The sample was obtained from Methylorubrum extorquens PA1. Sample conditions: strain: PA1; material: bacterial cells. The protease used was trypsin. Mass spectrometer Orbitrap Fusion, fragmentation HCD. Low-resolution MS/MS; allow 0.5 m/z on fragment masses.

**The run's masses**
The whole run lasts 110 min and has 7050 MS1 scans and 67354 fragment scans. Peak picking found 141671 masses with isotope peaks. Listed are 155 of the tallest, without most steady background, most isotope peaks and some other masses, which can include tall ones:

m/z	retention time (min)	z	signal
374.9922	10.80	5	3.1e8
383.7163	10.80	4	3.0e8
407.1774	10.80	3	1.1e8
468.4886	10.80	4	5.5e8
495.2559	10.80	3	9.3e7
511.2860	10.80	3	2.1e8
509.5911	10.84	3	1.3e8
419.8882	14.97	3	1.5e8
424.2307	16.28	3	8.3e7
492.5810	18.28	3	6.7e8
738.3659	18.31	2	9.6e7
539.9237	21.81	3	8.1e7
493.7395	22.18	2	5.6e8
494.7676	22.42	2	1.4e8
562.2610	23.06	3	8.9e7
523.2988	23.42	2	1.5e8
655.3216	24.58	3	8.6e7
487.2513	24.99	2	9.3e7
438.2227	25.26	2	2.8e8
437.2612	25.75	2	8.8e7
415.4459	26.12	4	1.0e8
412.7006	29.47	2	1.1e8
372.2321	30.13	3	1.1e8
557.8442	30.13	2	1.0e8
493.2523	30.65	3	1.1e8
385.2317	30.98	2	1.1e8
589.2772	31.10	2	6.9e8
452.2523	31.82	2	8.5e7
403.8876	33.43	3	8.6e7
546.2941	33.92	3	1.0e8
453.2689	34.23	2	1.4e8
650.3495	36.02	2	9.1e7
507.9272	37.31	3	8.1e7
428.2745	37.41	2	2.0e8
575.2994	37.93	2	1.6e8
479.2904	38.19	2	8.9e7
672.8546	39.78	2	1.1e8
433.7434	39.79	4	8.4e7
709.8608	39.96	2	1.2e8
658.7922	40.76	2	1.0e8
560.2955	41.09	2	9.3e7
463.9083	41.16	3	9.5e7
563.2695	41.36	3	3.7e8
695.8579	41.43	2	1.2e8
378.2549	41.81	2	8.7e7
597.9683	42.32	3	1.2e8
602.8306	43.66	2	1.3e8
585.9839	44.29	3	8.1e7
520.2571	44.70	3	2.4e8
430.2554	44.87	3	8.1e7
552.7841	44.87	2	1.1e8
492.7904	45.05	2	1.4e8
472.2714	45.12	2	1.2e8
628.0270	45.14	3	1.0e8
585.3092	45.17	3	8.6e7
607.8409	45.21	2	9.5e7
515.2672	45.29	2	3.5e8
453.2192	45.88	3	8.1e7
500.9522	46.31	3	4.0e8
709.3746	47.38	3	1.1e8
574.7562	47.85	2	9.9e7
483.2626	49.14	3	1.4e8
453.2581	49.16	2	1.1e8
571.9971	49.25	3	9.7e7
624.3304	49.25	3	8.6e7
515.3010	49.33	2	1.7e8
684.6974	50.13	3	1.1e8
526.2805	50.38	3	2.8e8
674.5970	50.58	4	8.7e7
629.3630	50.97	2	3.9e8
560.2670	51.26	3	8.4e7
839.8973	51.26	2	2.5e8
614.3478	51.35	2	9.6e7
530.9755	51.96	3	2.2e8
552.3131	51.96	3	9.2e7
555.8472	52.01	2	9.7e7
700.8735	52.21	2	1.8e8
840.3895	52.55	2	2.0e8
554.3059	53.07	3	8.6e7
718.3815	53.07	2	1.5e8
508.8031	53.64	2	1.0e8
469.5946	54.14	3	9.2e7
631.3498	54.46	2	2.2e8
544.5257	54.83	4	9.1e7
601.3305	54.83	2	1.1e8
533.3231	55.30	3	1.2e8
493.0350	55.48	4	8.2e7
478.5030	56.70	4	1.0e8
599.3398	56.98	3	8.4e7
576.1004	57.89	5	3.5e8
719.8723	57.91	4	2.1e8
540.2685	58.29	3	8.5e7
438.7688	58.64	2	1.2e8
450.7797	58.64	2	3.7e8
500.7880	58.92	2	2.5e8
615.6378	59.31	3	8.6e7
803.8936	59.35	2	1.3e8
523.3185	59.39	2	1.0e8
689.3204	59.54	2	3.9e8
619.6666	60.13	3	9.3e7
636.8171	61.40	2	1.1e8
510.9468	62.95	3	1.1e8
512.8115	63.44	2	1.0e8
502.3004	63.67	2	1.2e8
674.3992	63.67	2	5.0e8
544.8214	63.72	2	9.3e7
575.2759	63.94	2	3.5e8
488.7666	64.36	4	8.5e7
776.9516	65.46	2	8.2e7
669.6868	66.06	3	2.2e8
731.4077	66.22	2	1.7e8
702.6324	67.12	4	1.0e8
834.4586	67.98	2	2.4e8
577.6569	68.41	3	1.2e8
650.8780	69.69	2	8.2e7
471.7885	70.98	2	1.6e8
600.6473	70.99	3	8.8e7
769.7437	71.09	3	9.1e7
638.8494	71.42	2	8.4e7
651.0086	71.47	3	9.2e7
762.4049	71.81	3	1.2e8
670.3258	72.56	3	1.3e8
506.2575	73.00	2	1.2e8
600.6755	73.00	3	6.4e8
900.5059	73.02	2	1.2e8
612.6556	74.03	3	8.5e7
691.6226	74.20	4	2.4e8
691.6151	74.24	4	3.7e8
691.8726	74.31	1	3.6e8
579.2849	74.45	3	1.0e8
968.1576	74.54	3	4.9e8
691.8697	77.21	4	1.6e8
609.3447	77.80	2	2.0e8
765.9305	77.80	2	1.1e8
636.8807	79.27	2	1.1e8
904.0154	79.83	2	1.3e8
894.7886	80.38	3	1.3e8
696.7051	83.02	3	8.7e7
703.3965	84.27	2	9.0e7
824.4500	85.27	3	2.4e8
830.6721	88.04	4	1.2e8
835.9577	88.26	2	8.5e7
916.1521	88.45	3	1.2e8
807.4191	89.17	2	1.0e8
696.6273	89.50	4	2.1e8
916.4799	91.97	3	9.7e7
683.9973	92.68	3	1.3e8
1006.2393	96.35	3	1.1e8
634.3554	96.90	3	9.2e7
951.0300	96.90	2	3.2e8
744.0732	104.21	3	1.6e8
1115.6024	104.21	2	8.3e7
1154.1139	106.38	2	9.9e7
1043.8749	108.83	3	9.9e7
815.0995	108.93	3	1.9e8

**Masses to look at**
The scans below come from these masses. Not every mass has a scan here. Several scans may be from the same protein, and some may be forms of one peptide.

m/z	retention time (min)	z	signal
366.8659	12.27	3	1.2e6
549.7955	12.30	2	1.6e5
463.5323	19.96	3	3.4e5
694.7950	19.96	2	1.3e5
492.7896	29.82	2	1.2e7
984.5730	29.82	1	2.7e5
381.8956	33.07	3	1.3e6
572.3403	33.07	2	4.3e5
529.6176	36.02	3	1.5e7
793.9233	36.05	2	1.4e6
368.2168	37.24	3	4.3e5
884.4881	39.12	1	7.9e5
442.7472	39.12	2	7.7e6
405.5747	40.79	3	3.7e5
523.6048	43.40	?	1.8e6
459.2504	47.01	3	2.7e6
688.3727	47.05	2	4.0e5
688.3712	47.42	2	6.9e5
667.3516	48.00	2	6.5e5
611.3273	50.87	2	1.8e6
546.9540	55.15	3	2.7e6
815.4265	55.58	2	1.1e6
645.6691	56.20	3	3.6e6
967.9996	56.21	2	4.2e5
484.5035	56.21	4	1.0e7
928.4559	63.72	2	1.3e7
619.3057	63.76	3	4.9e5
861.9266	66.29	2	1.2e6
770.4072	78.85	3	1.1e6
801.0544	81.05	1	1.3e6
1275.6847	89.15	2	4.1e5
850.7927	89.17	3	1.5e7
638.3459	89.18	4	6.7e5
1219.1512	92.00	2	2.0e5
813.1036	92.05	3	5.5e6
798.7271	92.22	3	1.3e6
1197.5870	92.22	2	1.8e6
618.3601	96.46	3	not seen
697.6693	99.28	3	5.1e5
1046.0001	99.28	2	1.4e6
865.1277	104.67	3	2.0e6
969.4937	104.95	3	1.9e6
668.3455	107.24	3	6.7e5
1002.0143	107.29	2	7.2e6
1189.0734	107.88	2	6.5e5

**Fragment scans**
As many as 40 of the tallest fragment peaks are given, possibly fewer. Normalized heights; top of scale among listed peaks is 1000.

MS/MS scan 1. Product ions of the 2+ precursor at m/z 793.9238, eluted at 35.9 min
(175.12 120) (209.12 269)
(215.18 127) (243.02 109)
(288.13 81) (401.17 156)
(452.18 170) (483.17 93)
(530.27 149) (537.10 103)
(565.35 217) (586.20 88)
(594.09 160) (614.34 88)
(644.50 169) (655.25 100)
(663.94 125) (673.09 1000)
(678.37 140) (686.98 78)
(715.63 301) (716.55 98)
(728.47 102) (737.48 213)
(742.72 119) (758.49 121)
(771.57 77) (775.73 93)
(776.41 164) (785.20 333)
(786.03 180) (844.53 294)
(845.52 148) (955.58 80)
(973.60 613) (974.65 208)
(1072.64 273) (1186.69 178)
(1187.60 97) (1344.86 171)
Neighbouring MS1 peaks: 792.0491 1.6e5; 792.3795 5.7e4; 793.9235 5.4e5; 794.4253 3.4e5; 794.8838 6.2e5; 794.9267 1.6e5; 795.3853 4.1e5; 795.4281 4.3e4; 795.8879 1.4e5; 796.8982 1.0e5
Ion assignments:
* 175.12 = y1
* 288.13 = y2
* 530.27 = y4
* 715.63 = y6
* 844.53 = y7
* 973.60 = y8
* 1072.64 = y9
* 537.10 = y9^2
* 644.50 = y11^2
* 1344.86 = y12
* 673.09 = y12^2
* 737.48 = y13^2
* 243.02 = b2
* 401.17 = b4
* 614.34 = b6
* 955.58 = y8-18
* 728.47 = y13-18^2
* 215.18 = a2
* 594.09 = y10^2 or b11^2
* 1186.69 = y10 or b11
* 785.20 = precursor-18^2
* 716.55 = y6 iso1
* 845.52 = y7 iso1
* 974.65 = y8 iso1
Candidates, best first: {"LEGTNVEEGKEIIR": 0.99}

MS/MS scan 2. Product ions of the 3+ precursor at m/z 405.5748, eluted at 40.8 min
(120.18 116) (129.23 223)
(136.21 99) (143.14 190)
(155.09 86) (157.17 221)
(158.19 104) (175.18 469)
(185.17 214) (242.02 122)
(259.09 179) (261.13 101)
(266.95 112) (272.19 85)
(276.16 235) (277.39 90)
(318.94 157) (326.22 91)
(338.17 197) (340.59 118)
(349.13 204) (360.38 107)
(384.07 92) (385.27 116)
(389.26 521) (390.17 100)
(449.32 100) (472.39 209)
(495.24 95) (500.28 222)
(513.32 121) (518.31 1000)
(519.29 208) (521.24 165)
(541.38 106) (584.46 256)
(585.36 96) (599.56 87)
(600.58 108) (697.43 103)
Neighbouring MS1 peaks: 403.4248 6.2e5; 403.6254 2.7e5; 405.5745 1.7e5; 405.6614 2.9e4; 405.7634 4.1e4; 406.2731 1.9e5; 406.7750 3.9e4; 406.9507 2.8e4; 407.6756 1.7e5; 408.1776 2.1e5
Ion assignments:
* 175.18 = y1
* 276.16 = y2
* 389.26 = y3
* 518.31 = y4
* 513.32 = b5
* 697.43 = b7
* 500.28 = y4-18
* 157.17 = y1-18 or b3^2
* 390.17 = y3 iso1
* 519.29 = y4 iso1
Candidates, best first: {"AKLAEAIELTR": 0.99}

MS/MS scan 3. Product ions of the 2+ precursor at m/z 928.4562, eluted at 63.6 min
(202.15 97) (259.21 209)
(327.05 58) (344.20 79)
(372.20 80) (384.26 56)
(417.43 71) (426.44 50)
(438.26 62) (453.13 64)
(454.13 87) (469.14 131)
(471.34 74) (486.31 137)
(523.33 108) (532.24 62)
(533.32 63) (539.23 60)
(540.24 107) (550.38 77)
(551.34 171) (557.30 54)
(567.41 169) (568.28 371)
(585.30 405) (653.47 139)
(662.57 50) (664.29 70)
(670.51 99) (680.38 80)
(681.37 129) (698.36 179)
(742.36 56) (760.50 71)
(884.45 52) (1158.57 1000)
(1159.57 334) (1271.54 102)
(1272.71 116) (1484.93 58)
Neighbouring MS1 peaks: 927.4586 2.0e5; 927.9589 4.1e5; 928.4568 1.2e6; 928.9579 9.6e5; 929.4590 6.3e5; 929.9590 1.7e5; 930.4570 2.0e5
Ion assignments:
* 417.43 = y4
* 532.24 = y5
* 760.50 = y7
* 1158.57 = y11
* 1271.54 = y12
* 1484.93 = y14
* 202.15 = b2
* 259.21 = b3
* 372.20 = b4
* 486.31 = b5
* 585.30 = b6
* 698.36 = b7
* 742.36 = y7-18
* 469.14 = b5-17
* 567.41 = b6-18
* 568.28 = b6-17
* 680.38 = b7-18
* 681.37 = b7-17
* 344.20 = a4
* 557.30 = a6
* 670.51 = a7
* 1159.57 = y11 iso1
Candidates, best first: {"NSGLNVIPADDLDDAAQK": 0.99}

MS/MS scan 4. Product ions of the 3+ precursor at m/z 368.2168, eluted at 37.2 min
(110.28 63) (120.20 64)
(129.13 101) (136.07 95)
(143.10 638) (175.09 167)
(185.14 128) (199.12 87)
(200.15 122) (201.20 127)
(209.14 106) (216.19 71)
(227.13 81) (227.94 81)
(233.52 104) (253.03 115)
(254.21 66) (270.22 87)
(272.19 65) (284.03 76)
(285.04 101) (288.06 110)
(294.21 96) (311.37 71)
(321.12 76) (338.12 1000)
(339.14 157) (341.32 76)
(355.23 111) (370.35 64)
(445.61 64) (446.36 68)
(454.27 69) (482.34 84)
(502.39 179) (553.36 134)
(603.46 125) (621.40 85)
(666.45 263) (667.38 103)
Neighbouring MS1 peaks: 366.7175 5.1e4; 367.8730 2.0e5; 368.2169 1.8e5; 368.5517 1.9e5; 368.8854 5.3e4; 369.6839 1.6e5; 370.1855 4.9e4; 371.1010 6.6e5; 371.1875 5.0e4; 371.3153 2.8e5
Ion assignments:
* 175.09 = y1
* 338.12 = y2
* 227.13 = y3^2
* 621.40 = y5
* 311.37 = y5^2
* 445.61 = y7^2
* 502.39 = y8^2
* 482.34 = b4
* 321.12 = y2-17
* 341.32 = a3
* 185.14 = a2 or b3^2
* 136.07 = imm. Y
Candidates, best first: {"VLRIPADYR": 0.99}

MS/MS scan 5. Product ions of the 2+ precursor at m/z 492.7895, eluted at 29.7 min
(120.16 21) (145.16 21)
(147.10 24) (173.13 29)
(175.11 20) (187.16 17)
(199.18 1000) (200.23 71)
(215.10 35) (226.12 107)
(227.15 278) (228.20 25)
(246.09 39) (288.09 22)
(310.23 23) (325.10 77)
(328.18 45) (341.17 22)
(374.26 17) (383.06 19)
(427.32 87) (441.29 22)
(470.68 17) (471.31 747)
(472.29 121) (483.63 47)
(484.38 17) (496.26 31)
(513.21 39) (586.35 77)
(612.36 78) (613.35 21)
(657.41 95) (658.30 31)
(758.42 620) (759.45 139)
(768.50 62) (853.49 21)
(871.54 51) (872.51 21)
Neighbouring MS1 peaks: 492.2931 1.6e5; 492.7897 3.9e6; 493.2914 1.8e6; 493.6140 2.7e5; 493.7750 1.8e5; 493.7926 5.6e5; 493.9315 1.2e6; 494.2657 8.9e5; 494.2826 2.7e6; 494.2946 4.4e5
Ion assignments:
* 147.10 = y1
* 246.09 = y2
* 374.26 = y3
* 471.31 = y4
* 586.35 = y5
* 657.41 = y6
* 758.42 = y7
* 871.54 = y8
* 227.15 = b2
* 328.18 = b3
* 853.49 = y8-18
* 427.32 = y8-18^2
* 310.23 = b3-18
* 496.26 = b5-18
* 199.18 = a2
* 472.29 = y4 iso1
* 658.30 = y6 iso1
* 759.45 = y7 iso1
* 872.51 = y8 iso1
Candidates, best first: {"IITADPQVK": 0.99}

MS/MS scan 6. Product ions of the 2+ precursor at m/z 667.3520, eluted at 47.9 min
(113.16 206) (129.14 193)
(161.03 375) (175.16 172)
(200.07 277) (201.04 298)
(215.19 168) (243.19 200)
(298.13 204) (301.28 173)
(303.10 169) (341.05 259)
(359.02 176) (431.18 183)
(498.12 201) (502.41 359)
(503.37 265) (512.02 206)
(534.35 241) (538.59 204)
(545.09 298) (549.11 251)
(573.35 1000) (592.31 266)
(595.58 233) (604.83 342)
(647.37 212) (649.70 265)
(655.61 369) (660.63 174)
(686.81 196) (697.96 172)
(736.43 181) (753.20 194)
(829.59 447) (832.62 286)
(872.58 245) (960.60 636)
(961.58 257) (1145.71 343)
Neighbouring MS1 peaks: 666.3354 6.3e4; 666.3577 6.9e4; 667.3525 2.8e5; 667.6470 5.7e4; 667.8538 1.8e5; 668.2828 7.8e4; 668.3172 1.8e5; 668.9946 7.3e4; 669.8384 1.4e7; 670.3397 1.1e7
Ion assignments:
* 502.41 = y5
* 829.59 = y8
* 960.60 = y9
* 545.09 = y11^2
* 1145.71 = y12
* 573.35 = y12^2
* 303.10 = b4
* 129.14 = y1-18
* 161.03 = a2
* 592.31 = a7
* 961.58 = y9 iso1
Candidates, best first: {"GMGGAMDLVAGVKK": 0.99}

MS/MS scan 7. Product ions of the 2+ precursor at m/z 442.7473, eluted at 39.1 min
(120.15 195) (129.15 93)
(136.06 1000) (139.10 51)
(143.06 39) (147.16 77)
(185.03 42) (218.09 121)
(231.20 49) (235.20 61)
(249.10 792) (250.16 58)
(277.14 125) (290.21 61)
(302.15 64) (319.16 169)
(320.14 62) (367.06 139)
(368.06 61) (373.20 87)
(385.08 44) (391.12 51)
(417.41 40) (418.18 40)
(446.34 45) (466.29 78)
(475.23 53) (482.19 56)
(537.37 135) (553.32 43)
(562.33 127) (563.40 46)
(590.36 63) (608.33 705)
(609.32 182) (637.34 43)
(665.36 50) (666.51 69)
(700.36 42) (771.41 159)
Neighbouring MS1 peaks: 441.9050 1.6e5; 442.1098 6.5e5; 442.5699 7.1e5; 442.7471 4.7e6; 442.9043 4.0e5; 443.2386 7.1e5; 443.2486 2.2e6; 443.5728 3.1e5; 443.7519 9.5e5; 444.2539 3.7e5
Ion assignments:
* 147.16 = y1
* 218.09 = y2
* 319.16 = y3
* 466.29 = y4
* 537.37 = y5
* 608.33 = y6
* 771.41 = y7
* 277.14 = b2
* 129.15 = y1-18
* 302.15 = y3-17
* 590.36 = y6-18
* 249.10 = a2
* 120.15 = imm. F
* 136.06 = imm. Y
* 609.32 = y6 iso1
Candidates, best first: {"LYAAFTAK": 0.99}

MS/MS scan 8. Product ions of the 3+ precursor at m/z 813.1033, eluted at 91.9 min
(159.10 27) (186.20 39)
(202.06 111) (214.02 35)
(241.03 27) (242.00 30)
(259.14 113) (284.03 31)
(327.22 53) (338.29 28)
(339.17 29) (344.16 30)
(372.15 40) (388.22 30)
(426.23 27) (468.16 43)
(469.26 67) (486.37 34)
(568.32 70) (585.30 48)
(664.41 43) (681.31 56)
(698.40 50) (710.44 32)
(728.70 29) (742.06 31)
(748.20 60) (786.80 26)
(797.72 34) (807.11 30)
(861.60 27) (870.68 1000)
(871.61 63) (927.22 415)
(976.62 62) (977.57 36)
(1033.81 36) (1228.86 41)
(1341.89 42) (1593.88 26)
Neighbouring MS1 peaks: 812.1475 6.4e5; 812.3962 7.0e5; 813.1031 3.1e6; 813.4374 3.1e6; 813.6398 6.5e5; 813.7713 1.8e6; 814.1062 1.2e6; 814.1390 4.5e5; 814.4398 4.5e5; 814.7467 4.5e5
Compared with scan 3, the neutral mass is about 581.39 Da heavier. Shared peaks include that scan's b2, b3, b4, b6 and b7. Moved by the same mass: that scan's y7 to 1341.89 (y13 here).
Ion assignments:
* 159.10 = y3^2
* 388.22 = y4
* 1341.89 = y13
* 870.68 = y17^2
* 927.22 = y18^2
* 976.62 = y19^2
* 1033.81 = y20^2
* 202.06 = b2
* 259.14 = b3
* 372.15 = b4
* 585.30 = b6
* 698.40 = b7
* 710.44 = y7-18
* 861.60 = y17-18^2
* 241.03 = b3-18
* 242.00 = b3-17
* 468.16 = b5-18
* 568.32 = b6-17
* 681.31 = b7-17
* 344.16 = a4
* 807.11 = precursor-18^3
Candidates, best first: {"NSGLNVIPADDLDDAAQKIVAAVK": 0.99}

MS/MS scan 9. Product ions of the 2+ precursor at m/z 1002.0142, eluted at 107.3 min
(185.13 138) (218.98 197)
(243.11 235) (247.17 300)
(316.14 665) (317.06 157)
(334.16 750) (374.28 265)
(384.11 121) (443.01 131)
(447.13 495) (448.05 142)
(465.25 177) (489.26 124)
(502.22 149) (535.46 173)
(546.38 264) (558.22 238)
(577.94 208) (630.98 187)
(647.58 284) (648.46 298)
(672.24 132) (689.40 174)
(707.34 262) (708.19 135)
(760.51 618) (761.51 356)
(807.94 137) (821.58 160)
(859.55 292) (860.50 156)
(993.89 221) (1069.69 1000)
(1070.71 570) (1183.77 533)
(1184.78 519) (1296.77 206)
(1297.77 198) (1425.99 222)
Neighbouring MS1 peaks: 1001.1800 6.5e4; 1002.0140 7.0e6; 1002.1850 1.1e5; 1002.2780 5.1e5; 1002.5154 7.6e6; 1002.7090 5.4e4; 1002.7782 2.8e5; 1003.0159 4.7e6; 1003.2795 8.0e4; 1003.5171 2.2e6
Ion assignments:
* 374.28 = y4
* 489.26 = y5
* 546.38 = y6
* 647.58 = y7
* 760.51 = y8
* 859.55 = y9
* 1069.69 = y11
* 535.46 = y11^2
* 1183.77 = y12
* 1296.77 = y13
* 1425.99 = y14
* 247.17 = b2
* 334.16 = b3
* 465.25 = b4
* 707.34 = b6
* 316.14 = b3-18
* 447.13 = b4-18
* 689.40 = b6-18
* 993.89 = precursor-17^2
* 448.05 = b4-18 iso1
* 708.19 = b6 iso1
* 761.51 = y8 iso1
* 860.50 = y9 iso1
* 1070.71 = y11 iso1
* 1297.77 = y13 iso1
Candidates, best first: {"DMSMLEINPLVLTGDGGLK": 0.99}

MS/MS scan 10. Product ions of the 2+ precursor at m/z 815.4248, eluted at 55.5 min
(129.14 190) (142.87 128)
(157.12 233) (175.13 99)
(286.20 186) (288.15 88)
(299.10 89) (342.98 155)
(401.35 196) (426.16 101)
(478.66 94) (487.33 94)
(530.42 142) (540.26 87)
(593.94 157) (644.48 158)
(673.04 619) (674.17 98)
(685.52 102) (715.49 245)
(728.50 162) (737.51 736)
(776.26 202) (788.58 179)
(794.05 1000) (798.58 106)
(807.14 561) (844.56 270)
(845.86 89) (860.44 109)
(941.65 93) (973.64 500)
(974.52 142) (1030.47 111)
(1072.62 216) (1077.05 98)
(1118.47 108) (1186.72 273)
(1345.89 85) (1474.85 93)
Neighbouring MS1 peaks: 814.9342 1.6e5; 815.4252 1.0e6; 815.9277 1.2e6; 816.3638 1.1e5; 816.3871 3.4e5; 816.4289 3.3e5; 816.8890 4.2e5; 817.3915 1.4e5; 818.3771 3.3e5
Compared with scan 1, this peptide measures about 43.00 Da heavier. Recurring here: that scan's y4, y6, y7, y8, y9, y11^2, y12^2 and y13^2. Shifted by that mass: that scan's b2 to 286.20.
Ion assignments:
* 175.13 = y1
* 288.15 = y2
* 401.35 = y3
* 530.42 = y4
* 715.49 = y6
* 844.56 = y7
* 973.64 = y8
* 487.33 = y8^2
* 1072.62 = y9
* 1186.72 = y10
* 593.94 = y10^2
* 644.48 = y11^2
* 673.04 = y12^2
* 737.51 = y13^2
* 157.12 = b1
* 286.20 = b2
* 426.16 = b4-18
* 540.26 = b5-18
* 129.14 = a1
* 728.50 = b13^2 or y13-18^2
* 974.52 = y8 iso1
Candidates, best first: {"(+43.01)-LEGTNVEEGKEIIR": 0.90}

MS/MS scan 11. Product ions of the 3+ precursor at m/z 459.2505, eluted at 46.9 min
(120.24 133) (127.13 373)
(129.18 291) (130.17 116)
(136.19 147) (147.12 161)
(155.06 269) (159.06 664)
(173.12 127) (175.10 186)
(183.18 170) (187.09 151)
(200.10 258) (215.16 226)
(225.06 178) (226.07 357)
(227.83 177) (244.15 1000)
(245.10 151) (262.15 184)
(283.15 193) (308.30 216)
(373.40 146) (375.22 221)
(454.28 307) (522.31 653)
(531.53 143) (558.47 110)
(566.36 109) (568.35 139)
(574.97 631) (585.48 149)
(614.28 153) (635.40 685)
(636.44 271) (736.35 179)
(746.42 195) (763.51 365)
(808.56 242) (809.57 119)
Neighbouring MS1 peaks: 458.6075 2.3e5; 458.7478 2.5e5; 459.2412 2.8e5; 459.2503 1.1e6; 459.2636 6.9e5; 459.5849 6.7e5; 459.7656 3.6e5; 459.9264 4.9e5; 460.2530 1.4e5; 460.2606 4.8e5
Ion assignments:
* 147.12 = y1
* 244.15 = y2
* 454.28 = y4
* 227.83 = y4^2
* 808.56 = y7
* 568.35 = b5
* 736.35 = b7
* 129.18 = y1-18
* 226.07 = y2-18
* 215.16 = a2
* 225.06 = b2-18 or b4-18^2
* 159.06 = imm. W
* 809.57 = y7 iso1
Candidates, best first: {"LESHTPAWPIPK": 0.90}

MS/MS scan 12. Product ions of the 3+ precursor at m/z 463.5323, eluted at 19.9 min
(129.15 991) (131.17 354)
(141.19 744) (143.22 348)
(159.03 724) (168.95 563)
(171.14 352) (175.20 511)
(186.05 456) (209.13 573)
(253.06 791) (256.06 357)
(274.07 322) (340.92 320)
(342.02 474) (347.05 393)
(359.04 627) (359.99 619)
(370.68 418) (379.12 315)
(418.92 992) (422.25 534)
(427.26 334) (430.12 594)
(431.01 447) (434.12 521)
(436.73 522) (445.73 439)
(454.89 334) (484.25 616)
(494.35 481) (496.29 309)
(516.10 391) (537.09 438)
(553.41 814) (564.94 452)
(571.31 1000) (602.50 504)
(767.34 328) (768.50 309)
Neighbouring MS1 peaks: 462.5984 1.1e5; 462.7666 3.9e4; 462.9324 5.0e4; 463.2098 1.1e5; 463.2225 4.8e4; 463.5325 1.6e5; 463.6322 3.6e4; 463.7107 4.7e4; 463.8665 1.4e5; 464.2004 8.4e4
Ion assignments:
* 175.20 = y1
* 347.05 = y3
* 484.25 = y4
* 571.31 = y5
* 379.12 = y6^2
* 436.73 = y7^2
* 494.35 = y8^2
* 602.50 = y10^2
* 186.05 = b2
* 159.03 = imm. W
Candidates, best first: {"ANTDDDWSHATR": 0.99}

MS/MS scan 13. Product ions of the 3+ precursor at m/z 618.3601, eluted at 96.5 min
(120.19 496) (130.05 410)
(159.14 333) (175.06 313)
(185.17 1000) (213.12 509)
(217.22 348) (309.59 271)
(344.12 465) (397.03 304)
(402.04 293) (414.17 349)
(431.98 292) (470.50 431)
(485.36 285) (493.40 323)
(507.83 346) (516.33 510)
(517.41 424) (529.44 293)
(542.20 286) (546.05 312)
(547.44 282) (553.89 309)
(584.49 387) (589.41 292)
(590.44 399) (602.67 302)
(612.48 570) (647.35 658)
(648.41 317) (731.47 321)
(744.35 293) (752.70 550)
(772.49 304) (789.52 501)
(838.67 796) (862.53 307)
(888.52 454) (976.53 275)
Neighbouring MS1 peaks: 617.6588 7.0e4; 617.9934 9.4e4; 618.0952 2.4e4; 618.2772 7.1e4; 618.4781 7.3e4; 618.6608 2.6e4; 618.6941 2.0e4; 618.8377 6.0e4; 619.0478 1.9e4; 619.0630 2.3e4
Ion assignments:
* 589.41 = y5
* 789.52 = y7
* 888.52 = y8
* 213.12 = b2
* 485.36 = y9-18^2
* 185.17 = a2
* 612.48 = precursor-18^3
Candidates, best first: {"IVVDLTGPAVVEAIETVK": 0.90}

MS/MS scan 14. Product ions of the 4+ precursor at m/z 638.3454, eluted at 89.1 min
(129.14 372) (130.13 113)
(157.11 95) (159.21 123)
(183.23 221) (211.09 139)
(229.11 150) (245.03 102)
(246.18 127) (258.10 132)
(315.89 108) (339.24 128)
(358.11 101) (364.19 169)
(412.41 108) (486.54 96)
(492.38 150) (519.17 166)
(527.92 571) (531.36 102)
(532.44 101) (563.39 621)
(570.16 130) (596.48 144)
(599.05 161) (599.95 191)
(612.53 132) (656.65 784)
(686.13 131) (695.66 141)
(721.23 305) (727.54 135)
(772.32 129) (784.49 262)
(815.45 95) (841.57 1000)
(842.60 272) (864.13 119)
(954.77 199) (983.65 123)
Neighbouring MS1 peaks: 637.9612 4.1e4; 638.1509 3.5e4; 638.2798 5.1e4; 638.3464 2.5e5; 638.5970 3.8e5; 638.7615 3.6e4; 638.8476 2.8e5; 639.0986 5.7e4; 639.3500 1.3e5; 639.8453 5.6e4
Ion assignments:
* 246.18 = y2
* 531.36 = y4
* 315.89 = y5^2
* 727.54 = y6
* 784.49 = y7
* 841.57 = y8
* 954.77 = y9
* 599.95 = y11^2
* 157.11 = b2
* 612.53 = y5-18
* 129.14 = a2 or y1-18
* 159.21 = imm. W
* 842.60 = y8 iso1
Candidates, best first: {"GVPIFKPEEAAAAADELGGPVWVVK": 0.90}

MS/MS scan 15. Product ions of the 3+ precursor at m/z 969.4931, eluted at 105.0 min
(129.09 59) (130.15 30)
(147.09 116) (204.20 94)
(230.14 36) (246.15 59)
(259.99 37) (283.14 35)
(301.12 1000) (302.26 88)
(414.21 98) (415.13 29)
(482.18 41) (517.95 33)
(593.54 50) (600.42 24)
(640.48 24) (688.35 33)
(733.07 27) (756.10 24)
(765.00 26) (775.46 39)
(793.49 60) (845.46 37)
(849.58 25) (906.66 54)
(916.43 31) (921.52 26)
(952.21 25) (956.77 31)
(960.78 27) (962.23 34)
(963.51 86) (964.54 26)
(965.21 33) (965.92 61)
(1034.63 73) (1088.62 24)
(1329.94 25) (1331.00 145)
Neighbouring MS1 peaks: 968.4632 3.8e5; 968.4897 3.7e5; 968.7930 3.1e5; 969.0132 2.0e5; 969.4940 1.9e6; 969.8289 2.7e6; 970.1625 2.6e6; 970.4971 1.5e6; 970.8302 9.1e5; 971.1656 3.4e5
Ion assignments:
* 147.09 = y1
* 204.20 = y2
* 301.12 = y3
* 414.21 = y4
* 845.46 = y7
* 916.43 = y8
* 793.49 = b8
* 906.66 = b9
* 963.51 = b10
* 1034.63 = b11
* 517.95 = b11^2
* 1088.62 = b22^2
* 129.09 = y1-18
* 283.14 = y3-18
* 775.46 = b8-18
* 415.13 = y4 iso1
* 964.54 = b10 iso1
Candidates, best first: {"GGHIDLSILGAMQVAQNGDLANWMIPGK": 0.90}

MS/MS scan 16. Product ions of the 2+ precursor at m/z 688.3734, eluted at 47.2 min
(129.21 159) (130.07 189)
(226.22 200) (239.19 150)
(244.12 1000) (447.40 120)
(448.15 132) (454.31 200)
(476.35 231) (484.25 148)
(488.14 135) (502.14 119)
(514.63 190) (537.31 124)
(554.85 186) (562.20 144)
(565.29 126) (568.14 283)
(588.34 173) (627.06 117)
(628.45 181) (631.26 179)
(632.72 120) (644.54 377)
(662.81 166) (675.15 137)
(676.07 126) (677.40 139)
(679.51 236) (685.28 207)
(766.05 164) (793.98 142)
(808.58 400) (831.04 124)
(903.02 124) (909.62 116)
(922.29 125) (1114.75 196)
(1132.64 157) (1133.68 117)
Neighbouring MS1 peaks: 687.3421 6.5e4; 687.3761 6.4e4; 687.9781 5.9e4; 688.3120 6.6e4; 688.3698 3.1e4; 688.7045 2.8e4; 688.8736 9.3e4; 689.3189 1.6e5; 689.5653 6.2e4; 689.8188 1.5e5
The same neutral mass as scan 11, at another charge and at about the same time. Shared peaks include that scan's b5, y2, y4 and y7.
Ion assignments:
* 244.12 = y2
* 454.31 = y4
* 808.58 = y7
* 909.62 = y8
* 568.14 = b5
* 922.29 = b8
* 1132.64 = b10
* 129.21 = y1-18
* 130.07 = y1-17
* 226.22 = y2-18
* 679.51 = precursor-18^2
Candidates, best first: {"LESHTPAWPIPK": 0.90}

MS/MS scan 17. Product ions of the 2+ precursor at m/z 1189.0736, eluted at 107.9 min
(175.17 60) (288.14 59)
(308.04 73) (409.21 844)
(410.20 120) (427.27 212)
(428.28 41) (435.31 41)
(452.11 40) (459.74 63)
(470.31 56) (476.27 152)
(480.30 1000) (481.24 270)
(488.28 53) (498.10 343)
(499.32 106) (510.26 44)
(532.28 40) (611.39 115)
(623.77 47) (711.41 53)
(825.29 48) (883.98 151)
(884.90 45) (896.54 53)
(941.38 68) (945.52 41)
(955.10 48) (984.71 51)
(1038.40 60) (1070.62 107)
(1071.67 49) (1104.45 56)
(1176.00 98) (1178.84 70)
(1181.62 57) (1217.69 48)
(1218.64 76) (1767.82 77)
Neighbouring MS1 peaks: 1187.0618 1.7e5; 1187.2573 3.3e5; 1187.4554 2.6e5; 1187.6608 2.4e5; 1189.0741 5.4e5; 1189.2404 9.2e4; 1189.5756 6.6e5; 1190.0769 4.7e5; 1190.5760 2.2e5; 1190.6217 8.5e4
Ion assignments:
* 175.17 = y1
* 288.14 = y2
* 476.27 = y4
* 825.29 = y7
* 896.54 = y8
* 1070.62 = y10
* 1217.69 = y11
* 883.98 = y16^2
* 427.27 = b4
* 498.10 = b5
* 611.39 = b6
* 409.21 = b4-18
* 480.30 = b5-18
* 470.31 = a5
* 428.28 = b4 iso1
* 1071.67 = y10 iso1
Candidates, best first: {"(-17.03)-QTITALPTTSYFSSADSFGMIR": 0.99}

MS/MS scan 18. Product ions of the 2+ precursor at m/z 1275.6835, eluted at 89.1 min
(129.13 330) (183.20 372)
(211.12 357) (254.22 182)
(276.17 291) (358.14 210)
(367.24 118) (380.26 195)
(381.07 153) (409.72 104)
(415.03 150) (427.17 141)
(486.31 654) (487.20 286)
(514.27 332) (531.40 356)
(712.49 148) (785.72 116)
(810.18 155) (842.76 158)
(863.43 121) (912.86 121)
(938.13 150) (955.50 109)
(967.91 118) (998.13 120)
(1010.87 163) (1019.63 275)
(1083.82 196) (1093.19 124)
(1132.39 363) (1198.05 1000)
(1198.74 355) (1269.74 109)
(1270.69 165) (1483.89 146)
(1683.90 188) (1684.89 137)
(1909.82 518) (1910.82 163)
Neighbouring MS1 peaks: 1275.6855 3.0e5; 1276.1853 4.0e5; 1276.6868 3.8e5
Ion assignments:
* 531.40 = y4
* 1198.74 = y11
* 1269.74 = y12
* 1198.05 = y23^2
* 254.22 = b3
* 367.24 = b4
* 514.27 = b5
* 129.13 = a2
* 486.31 = a5
* 1083.82 = y10 or y21-18^2
Candidates, best first: {"GVPIFKPEEAAAAADELGGPVWVVK": 0.90}

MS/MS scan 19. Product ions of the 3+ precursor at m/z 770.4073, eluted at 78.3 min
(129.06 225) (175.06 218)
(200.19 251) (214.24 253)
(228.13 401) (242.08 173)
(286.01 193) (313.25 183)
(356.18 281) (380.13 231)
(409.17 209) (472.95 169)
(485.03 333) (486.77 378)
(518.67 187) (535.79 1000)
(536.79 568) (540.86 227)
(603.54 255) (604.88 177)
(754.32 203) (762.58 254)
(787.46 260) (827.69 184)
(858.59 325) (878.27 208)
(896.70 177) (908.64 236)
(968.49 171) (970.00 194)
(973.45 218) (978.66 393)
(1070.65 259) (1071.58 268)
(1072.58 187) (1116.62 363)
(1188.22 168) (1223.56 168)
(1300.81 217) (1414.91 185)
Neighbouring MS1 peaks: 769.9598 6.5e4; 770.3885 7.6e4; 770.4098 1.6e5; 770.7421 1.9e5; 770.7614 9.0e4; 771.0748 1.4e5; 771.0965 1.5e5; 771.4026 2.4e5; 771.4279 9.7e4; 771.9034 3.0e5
Ion assignments: none made
Candidates, best first: none found

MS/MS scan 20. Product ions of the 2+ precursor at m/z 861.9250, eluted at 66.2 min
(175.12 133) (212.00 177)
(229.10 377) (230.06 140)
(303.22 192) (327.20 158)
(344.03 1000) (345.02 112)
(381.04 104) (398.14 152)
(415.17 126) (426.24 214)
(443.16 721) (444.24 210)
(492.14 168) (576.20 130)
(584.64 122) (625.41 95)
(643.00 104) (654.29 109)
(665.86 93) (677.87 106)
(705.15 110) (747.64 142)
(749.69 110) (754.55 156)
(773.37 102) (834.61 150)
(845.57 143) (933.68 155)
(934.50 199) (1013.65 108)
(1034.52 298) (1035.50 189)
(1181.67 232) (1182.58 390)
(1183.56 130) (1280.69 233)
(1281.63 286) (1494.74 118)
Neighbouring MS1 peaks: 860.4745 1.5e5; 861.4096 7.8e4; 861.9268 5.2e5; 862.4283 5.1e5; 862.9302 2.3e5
Ion assignments:
* 303.22 = y3
* 576.20 = y6
* 933.68 = y9
* 1034.52 = y10
* 1181.67 = y11
* 1280.69 = y12
* 1494.74 = y14
* 229.10 = b2
* 344.03 = b3
* 443.16 = b4
* 212.00 = b2-17
* 327.20 = b3-17
* 426.24 = b4-17
* 773.37 = b7-17
* 415.17 = a4
* 444.24 = b4 iso1
* 1035.50 = y10 iso1
Candidates, best first: {"NNDVVFTWNGTTAGVK": 0.99}

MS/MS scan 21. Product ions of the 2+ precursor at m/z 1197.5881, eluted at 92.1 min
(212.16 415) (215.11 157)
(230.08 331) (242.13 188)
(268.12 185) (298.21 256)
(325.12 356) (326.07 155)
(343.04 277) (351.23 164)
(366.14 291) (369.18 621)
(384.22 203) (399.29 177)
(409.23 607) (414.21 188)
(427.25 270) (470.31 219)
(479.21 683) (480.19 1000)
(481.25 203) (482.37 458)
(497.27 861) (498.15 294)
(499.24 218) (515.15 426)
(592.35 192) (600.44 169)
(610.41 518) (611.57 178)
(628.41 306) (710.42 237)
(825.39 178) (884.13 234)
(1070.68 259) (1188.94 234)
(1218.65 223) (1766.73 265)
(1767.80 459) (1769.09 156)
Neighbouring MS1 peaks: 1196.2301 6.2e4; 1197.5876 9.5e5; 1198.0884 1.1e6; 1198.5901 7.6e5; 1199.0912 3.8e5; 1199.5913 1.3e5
Against scan 17, the neutral mass is about 17.03 Da heavier. Shared peaks include scan 17's y7, y10 and y16^2. Moved by the same mass: that scan's b5 to 515.15, b6 to 628.41.
Ion assignments:
* 710.42 = y6
* 825.39 = y7
* 1070.68 = y10
* 1766.73 = y16
* 884.13 = y16^2
* 230.08 = b2
* 343.04 = b3
* 515.15 = b5
* 628.41 = b6
* 212.16 = b2-18
* 325.12 = b3-18
* 427.25 = b4-17
* 497.27 = b5-18
* 610.41 = b6-18
* 600.44 = a6 or y11-18^2
* 611.57 = b6-18 iso1
Candidates, best first: {"QTITALPTTSYFSSADSFGMIR": 0.90}

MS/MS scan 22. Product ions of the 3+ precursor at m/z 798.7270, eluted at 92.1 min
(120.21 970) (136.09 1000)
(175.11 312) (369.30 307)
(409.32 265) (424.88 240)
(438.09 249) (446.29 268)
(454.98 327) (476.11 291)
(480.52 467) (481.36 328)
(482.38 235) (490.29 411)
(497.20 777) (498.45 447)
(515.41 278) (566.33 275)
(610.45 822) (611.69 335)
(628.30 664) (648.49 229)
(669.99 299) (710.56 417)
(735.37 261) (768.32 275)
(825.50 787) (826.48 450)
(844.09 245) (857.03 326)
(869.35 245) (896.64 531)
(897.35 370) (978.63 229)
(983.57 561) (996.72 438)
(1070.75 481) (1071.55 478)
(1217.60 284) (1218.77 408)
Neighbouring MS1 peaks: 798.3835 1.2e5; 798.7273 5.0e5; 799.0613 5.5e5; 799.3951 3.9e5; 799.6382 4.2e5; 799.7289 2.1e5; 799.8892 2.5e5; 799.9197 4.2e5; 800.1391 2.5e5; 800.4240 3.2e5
The same neutral mass as scan 21, at another charge and at about the same time. Shared peaks include that scan's b5, b6, y6, y7 and y10.
Ion assignments:
* 175.11 = y1
* 476.11 = y4
* 710.56 = y6
* 825.50 = y7
* 896.64 = y8
* 983.57 = y9
* 1070.75 = y10
* 1217.60 = y11
* 515.41 = b5
* 628.30 = b6
* 610.45 = b6-18
* 996.72 = b10-18
* 120.21 = imm. F
* 136.09 = imm. Y
Candidates, best first: {"QTITALPTTSYFSSADSFGMIR": 0.99}

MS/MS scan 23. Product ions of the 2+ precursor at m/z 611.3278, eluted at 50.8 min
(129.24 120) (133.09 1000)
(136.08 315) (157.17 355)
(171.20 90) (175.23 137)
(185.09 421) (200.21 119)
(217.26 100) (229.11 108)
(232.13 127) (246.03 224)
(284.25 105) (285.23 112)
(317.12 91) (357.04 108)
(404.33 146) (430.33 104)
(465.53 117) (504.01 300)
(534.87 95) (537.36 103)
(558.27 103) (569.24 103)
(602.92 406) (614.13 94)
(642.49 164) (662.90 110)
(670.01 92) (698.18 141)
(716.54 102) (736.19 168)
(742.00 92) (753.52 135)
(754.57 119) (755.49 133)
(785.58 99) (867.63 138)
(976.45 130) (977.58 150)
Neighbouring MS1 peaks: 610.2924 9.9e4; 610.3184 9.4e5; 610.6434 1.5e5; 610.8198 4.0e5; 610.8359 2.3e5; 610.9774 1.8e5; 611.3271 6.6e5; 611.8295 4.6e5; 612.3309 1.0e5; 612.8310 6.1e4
Ion assignments:
* 133.09 = y1
* 246.03 = y2
* 317.12 = y3
* 200.21 = b2
* 430.33 = b4
* 558.27 = b6
* 976.45 = b10
* 229.11 = y2-17
* 284.25 = b3-17
Candidates, best first: {"AKTEGAFTVALN": 0.99}

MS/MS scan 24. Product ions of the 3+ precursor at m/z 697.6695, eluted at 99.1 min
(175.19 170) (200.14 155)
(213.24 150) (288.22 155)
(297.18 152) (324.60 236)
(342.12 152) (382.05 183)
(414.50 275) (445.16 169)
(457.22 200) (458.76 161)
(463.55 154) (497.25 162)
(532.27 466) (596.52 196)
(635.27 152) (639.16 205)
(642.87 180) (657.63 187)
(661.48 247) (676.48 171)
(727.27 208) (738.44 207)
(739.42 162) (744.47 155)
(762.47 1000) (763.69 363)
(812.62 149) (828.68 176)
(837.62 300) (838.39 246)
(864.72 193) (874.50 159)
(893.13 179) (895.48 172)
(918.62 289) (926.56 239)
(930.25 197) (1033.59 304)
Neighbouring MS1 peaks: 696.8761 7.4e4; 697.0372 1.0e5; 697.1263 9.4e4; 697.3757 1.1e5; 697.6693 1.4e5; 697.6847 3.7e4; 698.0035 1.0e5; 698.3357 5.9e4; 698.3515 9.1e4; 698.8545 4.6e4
Ion assignments:
* 175.19 = y1
* 288.22 = y2
* 532.27 = y4
* 661.48 = y5
* 762.47 = y6
* 382.05 = y6^2
* 918.62 = y8
* 837.62 = y15^2
* 744.47 = y6-18
Candidates, best first: {"GDGGMTLVELAEGVTEDEIR": 0.90}

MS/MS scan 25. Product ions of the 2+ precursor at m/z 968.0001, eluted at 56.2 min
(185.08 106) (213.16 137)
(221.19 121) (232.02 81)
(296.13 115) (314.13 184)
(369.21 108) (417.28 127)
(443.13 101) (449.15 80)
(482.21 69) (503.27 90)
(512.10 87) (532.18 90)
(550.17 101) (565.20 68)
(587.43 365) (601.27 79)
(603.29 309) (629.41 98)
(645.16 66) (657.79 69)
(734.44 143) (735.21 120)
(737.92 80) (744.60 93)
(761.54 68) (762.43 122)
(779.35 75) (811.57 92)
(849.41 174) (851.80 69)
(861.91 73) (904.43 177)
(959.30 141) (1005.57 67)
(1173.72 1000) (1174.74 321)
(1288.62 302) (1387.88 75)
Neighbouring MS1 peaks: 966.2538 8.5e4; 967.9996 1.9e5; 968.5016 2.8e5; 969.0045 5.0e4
Ion assignments:
* 232.02 = y2
* 369.21 = y3
* 603.29 = y5
* 904.43 = y8
* 1005.57 = y9
* 503.27 = y9^2
* 1173.72 = y11
* 587.43 = y11^2
* 1288.62 = y12
* 645.16 = y12^2
* 1387.88 = y13
* 737.92 = y14^2
* 811.57 = y15^2
* 861.91 = y16^2
* 213.16 = b2
* 314.13 = b3
* 762.43 = b7
* 296.13 = b3-18
* 443.13 = b4-18
* 629.41 = b6-18
* 185.08 = a2
* 734.44 = y6 or a7
* 959.30 = precursor-18^2
* 1174.74 = y11 iso1
Candidates, best first: {"IVTFSVDPATGIMPHHGR": 0.99}

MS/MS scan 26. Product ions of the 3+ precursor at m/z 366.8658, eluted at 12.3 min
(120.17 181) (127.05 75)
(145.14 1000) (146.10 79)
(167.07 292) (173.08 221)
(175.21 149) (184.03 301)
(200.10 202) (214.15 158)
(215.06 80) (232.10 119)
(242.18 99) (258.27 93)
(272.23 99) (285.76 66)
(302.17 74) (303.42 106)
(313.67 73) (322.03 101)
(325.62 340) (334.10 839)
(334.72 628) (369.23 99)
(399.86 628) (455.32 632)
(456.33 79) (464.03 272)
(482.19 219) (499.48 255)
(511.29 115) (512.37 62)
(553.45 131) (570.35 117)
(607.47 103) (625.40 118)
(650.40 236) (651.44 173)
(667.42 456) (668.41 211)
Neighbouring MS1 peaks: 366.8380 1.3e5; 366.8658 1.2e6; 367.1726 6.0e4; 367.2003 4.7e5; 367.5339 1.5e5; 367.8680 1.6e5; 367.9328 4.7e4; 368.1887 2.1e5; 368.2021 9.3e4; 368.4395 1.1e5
Ion assignments:
* 175.21 = y1
* 272.23 = y2
* 570.35 = y5
* 285.76 = y5^2
* 667.42 = y6
* 334.10 = y6^2
* 399.86 = y7^2
* 464.03 = y8^2
* 499.48 = y9^2
* 173.08 = b2
* 650.40 = y6-17
* 511.29 = b5-18
* 145.14 = a2
* 668.41 = y6 iso1
Candidates, best first: {"TAQMPAARPR": 0.99}

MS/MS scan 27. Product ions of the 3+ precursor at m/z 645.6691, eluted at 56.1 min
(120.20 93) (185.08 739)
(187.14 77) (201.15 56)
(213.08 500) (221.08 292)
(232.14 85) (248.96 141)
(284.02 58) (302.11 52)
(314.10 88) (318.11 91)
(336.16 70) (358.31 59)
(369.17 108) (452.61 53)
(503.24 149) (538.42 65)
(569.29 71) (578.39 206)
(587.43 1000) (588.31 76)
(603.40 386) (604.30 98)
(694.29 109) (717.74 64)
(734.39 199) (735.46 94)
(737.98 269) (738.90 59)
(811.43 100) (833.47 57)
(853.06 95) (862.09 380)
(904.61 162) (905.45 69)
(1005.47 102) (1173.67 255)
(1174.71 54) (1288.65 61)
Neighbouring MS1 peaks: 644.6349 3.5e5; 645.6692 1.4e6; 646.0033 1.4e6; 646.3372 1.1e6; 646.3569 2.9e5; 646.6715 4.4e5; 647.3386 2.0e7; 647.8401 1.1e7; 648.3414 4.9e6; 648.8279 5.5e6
Same neutral mass as scan 25, at another charge and at about the same time. Recurring here: that scan's y9, y9^2, y11, y11^2, y12, y14^2, y15^2 and y16^2.
Ion assignments:
* 232.14 = y2
* 369.17 = y3
* 603.40 = y5
* 302.11 = y5^2
* 734.39 = y6
* 904.61 = y8
* 452.61 = y8^2
* 1005.47 = y9
* 503.24 = y9^2
* 336.16 = y9^3
* 1173.67 = y11
* 587.43 = y11^2
* 1288.65 = y12
* 694.29 = y13^2
* 737.98 = y14^2
* 811.43 = y15^2
* 862.09 = y16^2
* 213.08 = b2
* 314.10 = b3
* 578.39 = y11-18^2
* 185.08 = a2
* 120.20 = imm. F
* 604.30 = y5 iso1
* 735.46 = y6 iso1
* 905.45 = y8 iso1
* 1174.71 = y11 iso1
Candidates, best first: {"IVTFSVDPATGIMPHHGR": 0.99}

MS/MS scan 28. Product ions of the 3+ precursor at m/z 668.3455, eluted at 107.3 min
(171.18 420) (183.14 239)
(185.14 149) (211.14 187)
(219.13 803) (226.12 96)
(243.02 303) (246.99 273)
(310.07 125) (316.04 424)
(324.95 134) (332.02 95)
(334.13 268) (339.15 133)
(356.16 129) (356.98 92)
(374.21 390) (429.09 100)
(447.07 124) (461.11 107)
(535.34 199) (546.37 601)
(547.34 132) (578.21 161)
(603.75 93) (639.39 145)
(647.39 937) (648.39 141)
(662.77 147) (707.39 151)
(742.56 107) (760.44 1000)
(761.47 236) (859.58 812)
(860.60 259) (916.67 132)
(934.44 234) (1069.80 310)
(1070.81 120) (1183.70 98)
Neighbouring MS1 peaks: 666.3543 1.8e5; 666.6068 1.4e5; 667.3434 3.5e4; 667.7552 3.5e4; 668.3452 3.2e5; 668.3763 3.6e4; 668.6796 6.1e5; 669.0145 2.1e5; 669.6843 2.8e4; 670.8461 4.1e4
Same neutral mass as scan 9, in a different charge state and at about the same time. Shared peaks include that scan's y4, y6, y7, y8, y9, y11, y11^2 and y12.
Ion assignments:
* 374.21 = y4
* 546.37 = y6
* 647.39 = y7
* 760.44 = y8
* 859.58 = y9
* 1069.80 = y11
* 535.34 = y11^2
* 1183.70 = y12
* 246.99 = b2
* 334.13 = b3
* 578.21 = b5
* 707.39 = b6
* 934.44 = b8
* 356.16 = y4-18
* 742.56 = y8-18
* 316.04 = b3-18
* 447.07 = b4-18
* 219.13 = a2
* 662.77 = precursor-18^3
* 547.34 = y6 iso1
* 648.39 = y7 iso1
* 761.47 = y8 iso1
* 860.60 = y9 iso1
* 1070.81 = y11 iso1
Candidates, best first: {"DMSMLEINPLVLTGDGGLK": 0.99}

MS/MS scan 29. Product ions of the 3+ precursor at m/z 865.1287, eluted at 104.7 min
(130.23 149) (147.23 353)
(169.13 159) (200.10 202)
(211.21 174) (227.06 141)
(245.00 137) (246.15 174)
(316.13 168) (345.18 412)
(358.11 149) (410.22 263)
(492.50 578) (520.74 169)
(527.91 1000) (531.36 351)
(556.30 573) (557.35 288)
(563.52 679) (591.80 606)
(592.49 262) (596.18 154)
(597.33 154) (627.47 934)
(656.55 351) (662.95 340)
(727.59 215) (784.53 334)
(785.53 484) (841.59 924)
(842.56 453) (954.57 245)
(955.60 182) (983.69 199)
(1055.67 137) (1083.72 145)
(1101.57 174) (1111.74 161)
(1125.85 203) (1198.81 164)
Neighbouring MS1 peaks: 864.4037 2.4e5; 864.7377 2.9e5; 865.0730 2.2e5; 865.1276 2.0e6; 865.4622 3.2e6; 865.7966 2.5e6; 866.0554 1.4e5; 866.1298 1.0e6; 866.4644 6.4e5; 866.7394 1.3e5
Against scan 14, the neutral mass is about 43.01 Da heavier. The peaks in common include scan 14's y2, y4, y6, y7, y8 and y9. Shifted by that mass: that scan's b2 to 200.10.
Ion assignments:
* 147.23 = y1
* 246.15 = y2
* 345.18 = y3
* 531.36 = y4
* 727.59 = y6
* 784.53 = y7
* 841.59 = y8
* 954.57 = y9
* 1083.72 = y10
* 1198.81 = y11
* 200.10 = b2
* 410.22 = b4
* 520.74 = b9^2
* 1111.74 = b10
* 556.30 = b10^2
* 591.80 = b11^2
* 627.47 = b12^2
* 662.95 = b13^2
* 842.56 = y8 iso1
* 955.60 = y9 iso1
Candidates, best first: {"(+43.01)-GVPIFKPEEAAAAADELGGPVWVVK": 0.70}

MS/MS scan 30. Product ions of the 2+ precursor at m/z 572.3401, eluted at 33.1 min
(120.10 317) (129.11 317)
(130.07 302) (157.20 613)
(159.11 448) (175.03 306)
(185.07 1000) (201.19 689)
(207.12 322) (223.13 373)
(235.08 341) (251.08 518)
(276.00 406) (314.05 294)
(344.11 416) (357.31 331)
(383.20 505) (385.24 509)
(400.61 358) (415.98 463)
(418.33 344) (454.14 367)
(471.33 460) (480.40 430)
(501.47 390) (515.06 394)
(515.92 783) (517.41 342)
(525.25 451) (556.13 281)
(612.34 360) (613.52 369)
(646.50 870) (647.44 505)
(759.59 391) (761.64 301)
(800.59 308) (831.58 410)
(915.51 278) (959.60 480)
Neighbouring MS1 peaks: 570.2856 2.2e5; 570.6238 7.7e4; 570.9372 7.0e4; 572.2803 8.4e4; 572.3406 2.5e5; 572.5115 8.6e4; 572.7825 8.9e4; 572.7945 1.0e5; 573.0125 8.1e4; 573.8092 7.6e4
Ion assignments:
* 517.41 = y4
* 646.50 = y5
* 759.59 = y6
* 415.98 = y7^2
* 959.60 = y8
* 515.92 = y9^2
* 185.07 = b2
* 314.05 = b3
* 385.24 = b4
* 129.11 = y1-18
* 157.20 = a2
* 480.40 = y8^2 or b5-18
Candidates, best first: {"LAEAIELTRK": 0.99}

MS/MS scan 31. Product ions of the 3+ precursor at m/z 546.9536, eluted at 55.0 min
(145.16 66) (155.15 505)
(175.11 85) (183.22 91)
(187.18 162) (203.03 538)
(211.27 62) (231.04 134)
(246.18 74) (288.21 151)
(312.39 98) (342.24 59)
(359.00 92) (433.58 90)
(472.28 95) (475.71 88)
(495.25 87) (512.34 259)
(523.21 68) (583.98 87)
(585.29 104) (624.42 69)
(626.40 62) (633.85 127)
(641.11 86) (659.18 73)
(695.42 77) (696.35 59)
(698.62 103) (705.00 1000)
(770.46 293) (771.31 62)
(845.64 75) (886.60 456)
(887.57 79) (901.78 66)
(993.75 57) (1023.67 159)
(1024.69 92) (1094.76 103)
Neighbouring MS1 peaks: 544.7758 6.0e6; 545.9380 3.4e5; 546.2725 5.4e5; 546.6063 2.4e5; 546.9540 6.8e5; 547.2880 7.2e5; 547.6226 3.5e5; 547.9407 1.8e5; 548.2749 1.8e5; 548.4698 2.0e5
Ion assignments:
* 175.11 = y1
* 359.00 = y3
* 472.28 = y4
* 585.29 = y5
* 698.62 = y6
* 886.60 = y8
* 1023.67 = y9
* 512.34 = y9^2
* 1094.76 = y10
* 705.00 = y14^2
* 770.46 = y15^2
* 231.04 = b2
* 288.21 = b3
* 641.11 = b13^2
* 203.03 = a2
* 887.57 = y8 iso1
* 1024.69 = y9 iso1
Candidates, best first: {"VMGGEAAHGMLILSPR": 0.99}

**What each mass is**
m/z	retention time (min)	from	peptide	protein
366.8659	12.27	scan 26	TAQMPAARPR	phosphoserine transaminase (A0A1S1P3F0)
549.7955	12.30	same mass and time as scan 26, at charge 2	TAQMPAARPR	phosphoserine transaminase (A0A1S1P3F0)
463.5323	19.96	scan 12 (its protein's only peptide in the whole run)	ANTDDDWSHATR	DUF2380 domain-containing protein (Q8GEK7) (rests on one peptide)
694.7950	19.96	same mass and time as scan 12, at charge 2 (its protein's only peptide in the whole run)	ANTDDDWSHATR	DUF2380 domain-containing protein (Q8GEK7) (rests on one peptide)
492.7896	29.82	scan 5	IITADPQVK	sucC
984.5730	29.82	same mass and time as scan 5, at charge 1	IITADPQVK	sucC
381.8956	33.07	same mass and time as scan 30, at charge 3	LAEAIELTRK	phosphoserine transaminase (A0A1S1P3F0)
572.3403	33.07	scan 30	LAEAIELTRK	phosphoserine transaminase (A0A1S1P3F0)
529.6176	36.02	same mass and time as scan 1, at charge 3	LEGTNVEEGKEIIR	sucC
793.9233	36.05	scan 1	LEGTNVEEGKEIIR	sucC
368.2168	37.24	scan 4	VLRIPADYR	phosphoserine transaminase (A0A1S1P3F0)
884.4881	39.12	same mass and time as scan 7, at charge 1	LYAAFTAK	sucC
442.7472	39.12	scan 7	LYAAFTAK	sucC
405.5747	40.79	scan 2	AKLAEAIELTR	phosphoserine transaminase (A0A1S1P3F0)
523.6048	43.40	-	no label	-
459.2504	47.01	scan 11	LESHTPAWPIPK	phosphoserine transaminase (A0A1S1P3F0)
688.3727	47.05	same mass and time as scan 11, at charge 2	LESHTPAWPIPK	phosphoserine transaminase (A0A1S1P3F0)
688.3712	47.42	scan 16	LESHTPAWPIPK	phosphoserine transaminase (A0A1S1P3F0)
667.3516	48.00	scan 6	GMGGAMDLVAGVKK	Succinyl-CoA--3-ketoacid-CoA transferase (A0A1S1P0B2)
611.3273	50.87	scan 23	AKTEGAFTVALN	Succinyl-CoA--3-ketoacid-CoA transferase (A0A1S1P0B2)
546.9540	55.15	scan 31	VMGGEAAHGMLILSPR	phosphoserine transaminase (A0A1S1P3F0)
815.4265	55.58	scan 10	(+43.01)-LEGTNVEEGKEIIR	sucC
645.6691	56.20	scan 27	IVTFSVDPATGIMPHHGR	sucC
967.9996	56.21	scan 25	IVTFSVDPATGIMPHHGR	sucC
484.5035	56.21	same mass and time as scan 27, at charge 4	IVTFSVDPATGIMPHHGR	sucC
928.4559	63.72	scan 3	NSGLNVIPADDLDDAAQK	sucC
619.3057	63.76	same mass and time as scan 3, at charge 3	NSGLNVIPADDLDDAAQK	sucC
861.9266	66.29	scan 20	NNDVVFTWNGTTAGVK	phosphoserine transaminase (A0A1S1P3F0)
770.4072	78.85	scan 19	no label	-
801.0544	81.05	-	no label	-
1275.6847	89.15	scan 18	GVPIFKPEEAAAAADELGGPVWVVK	sucC
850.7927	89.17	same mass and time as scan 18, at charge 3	GVPIFKPEEAAAAADELGGPVWVVK	sucC
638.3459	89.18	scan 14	GVPIFKPEEAAAAADELGGPVWVVK	sucC
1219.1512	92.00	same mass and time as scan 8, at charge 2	NSGLNVIPADDLDDAAQKIVAAVK	sucC
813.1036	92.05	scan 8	NSGLNVIPADDLDDAAQKIVAAVK	sucC
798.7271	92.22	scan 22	QTITALPTTSYFSSADSFGMIR	Succinyl-CoA--3-ketoacid-CoA transferase (A0A1S1P0B2)
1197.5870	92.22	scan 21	QTITALPTTSYFSSADSFGMIR	Succinyl-CoA--3-ketoacid-CoA transferase (A0A1S1P0B2)
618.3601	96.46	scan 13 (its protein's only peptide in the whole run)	IVVDLTGPAVVEAIETVK	N-acetylmuramoyl-L-alanine amidase (A0A2N9AMB9) (rests on one peptide)
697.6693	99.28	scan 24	GDGGMTLVELAEGVTEDEIR	a variant or close relative of Succinyl-CoA--3-ketoacid-CoA transferase (A0A1S1P0B2)
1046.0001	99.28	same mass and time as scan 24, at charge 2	GDGGMTLVELAEGVTEDEIR	a variant or close relative of Succinyl-CoA--3-ketoacid-CoA transferase (A0A1S1P0B2)
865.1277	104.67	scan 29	(+43.01)-GVPIFKPEEAAAAADELGGPVWVVK (uncertain)	sucC, if the peptide is right
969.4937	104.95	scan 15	GGHIDLSILGAMQVAQNGDLANWMIPGK	Succinyl-CoA--3-ketoacid-CoA transferase (A0A1S1P0B2)
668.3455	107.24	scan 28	DMSMLEINPLVLTGDGGLK	sucC
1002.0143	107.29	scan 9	DMSMLEINPLVLTGDGGLK	sucC
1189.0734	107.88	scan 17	(-17.03)-QTITALPTTSYFSSADSFGMIR	Succinyl-CoA--3-ketoacid-CoA transferase (A0A1S1P0B2)

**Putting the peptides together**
- Scans 1, 3, 5, 7, 8, 9, 10, 14, 18, 25, 27 and 28: 8 peptides of Succinate--CoA ligase [ADP-forming] subunit beta (sucC, A0A1S1P7B2, Methylorubrum extorquens). These scans cover residues 22-46, 154-171, 194-220, 314-322 and 359-396 of its 398 residues. Scan 29 may belong here too.
- Scans 2, 4, 11, 16, 20, 26, 30 and 31: 7 peptides of phosphoserine transaminase (BK022_21520, A0A1S1P3F0, Methylorubrum extorquens). These scans cover residues 2-11, 47-67, 136-151, 194-209 and 214-225 of its 391 residues.
- Scans 6, 15, 17, 21, 22, 23 and 24: 5 peptides of Succinyl-CoA--3-ketoacid-CoA transferase (BK022_24680, A0A1S1P0B2, Methylorubrum extorquens) or of its close relatives.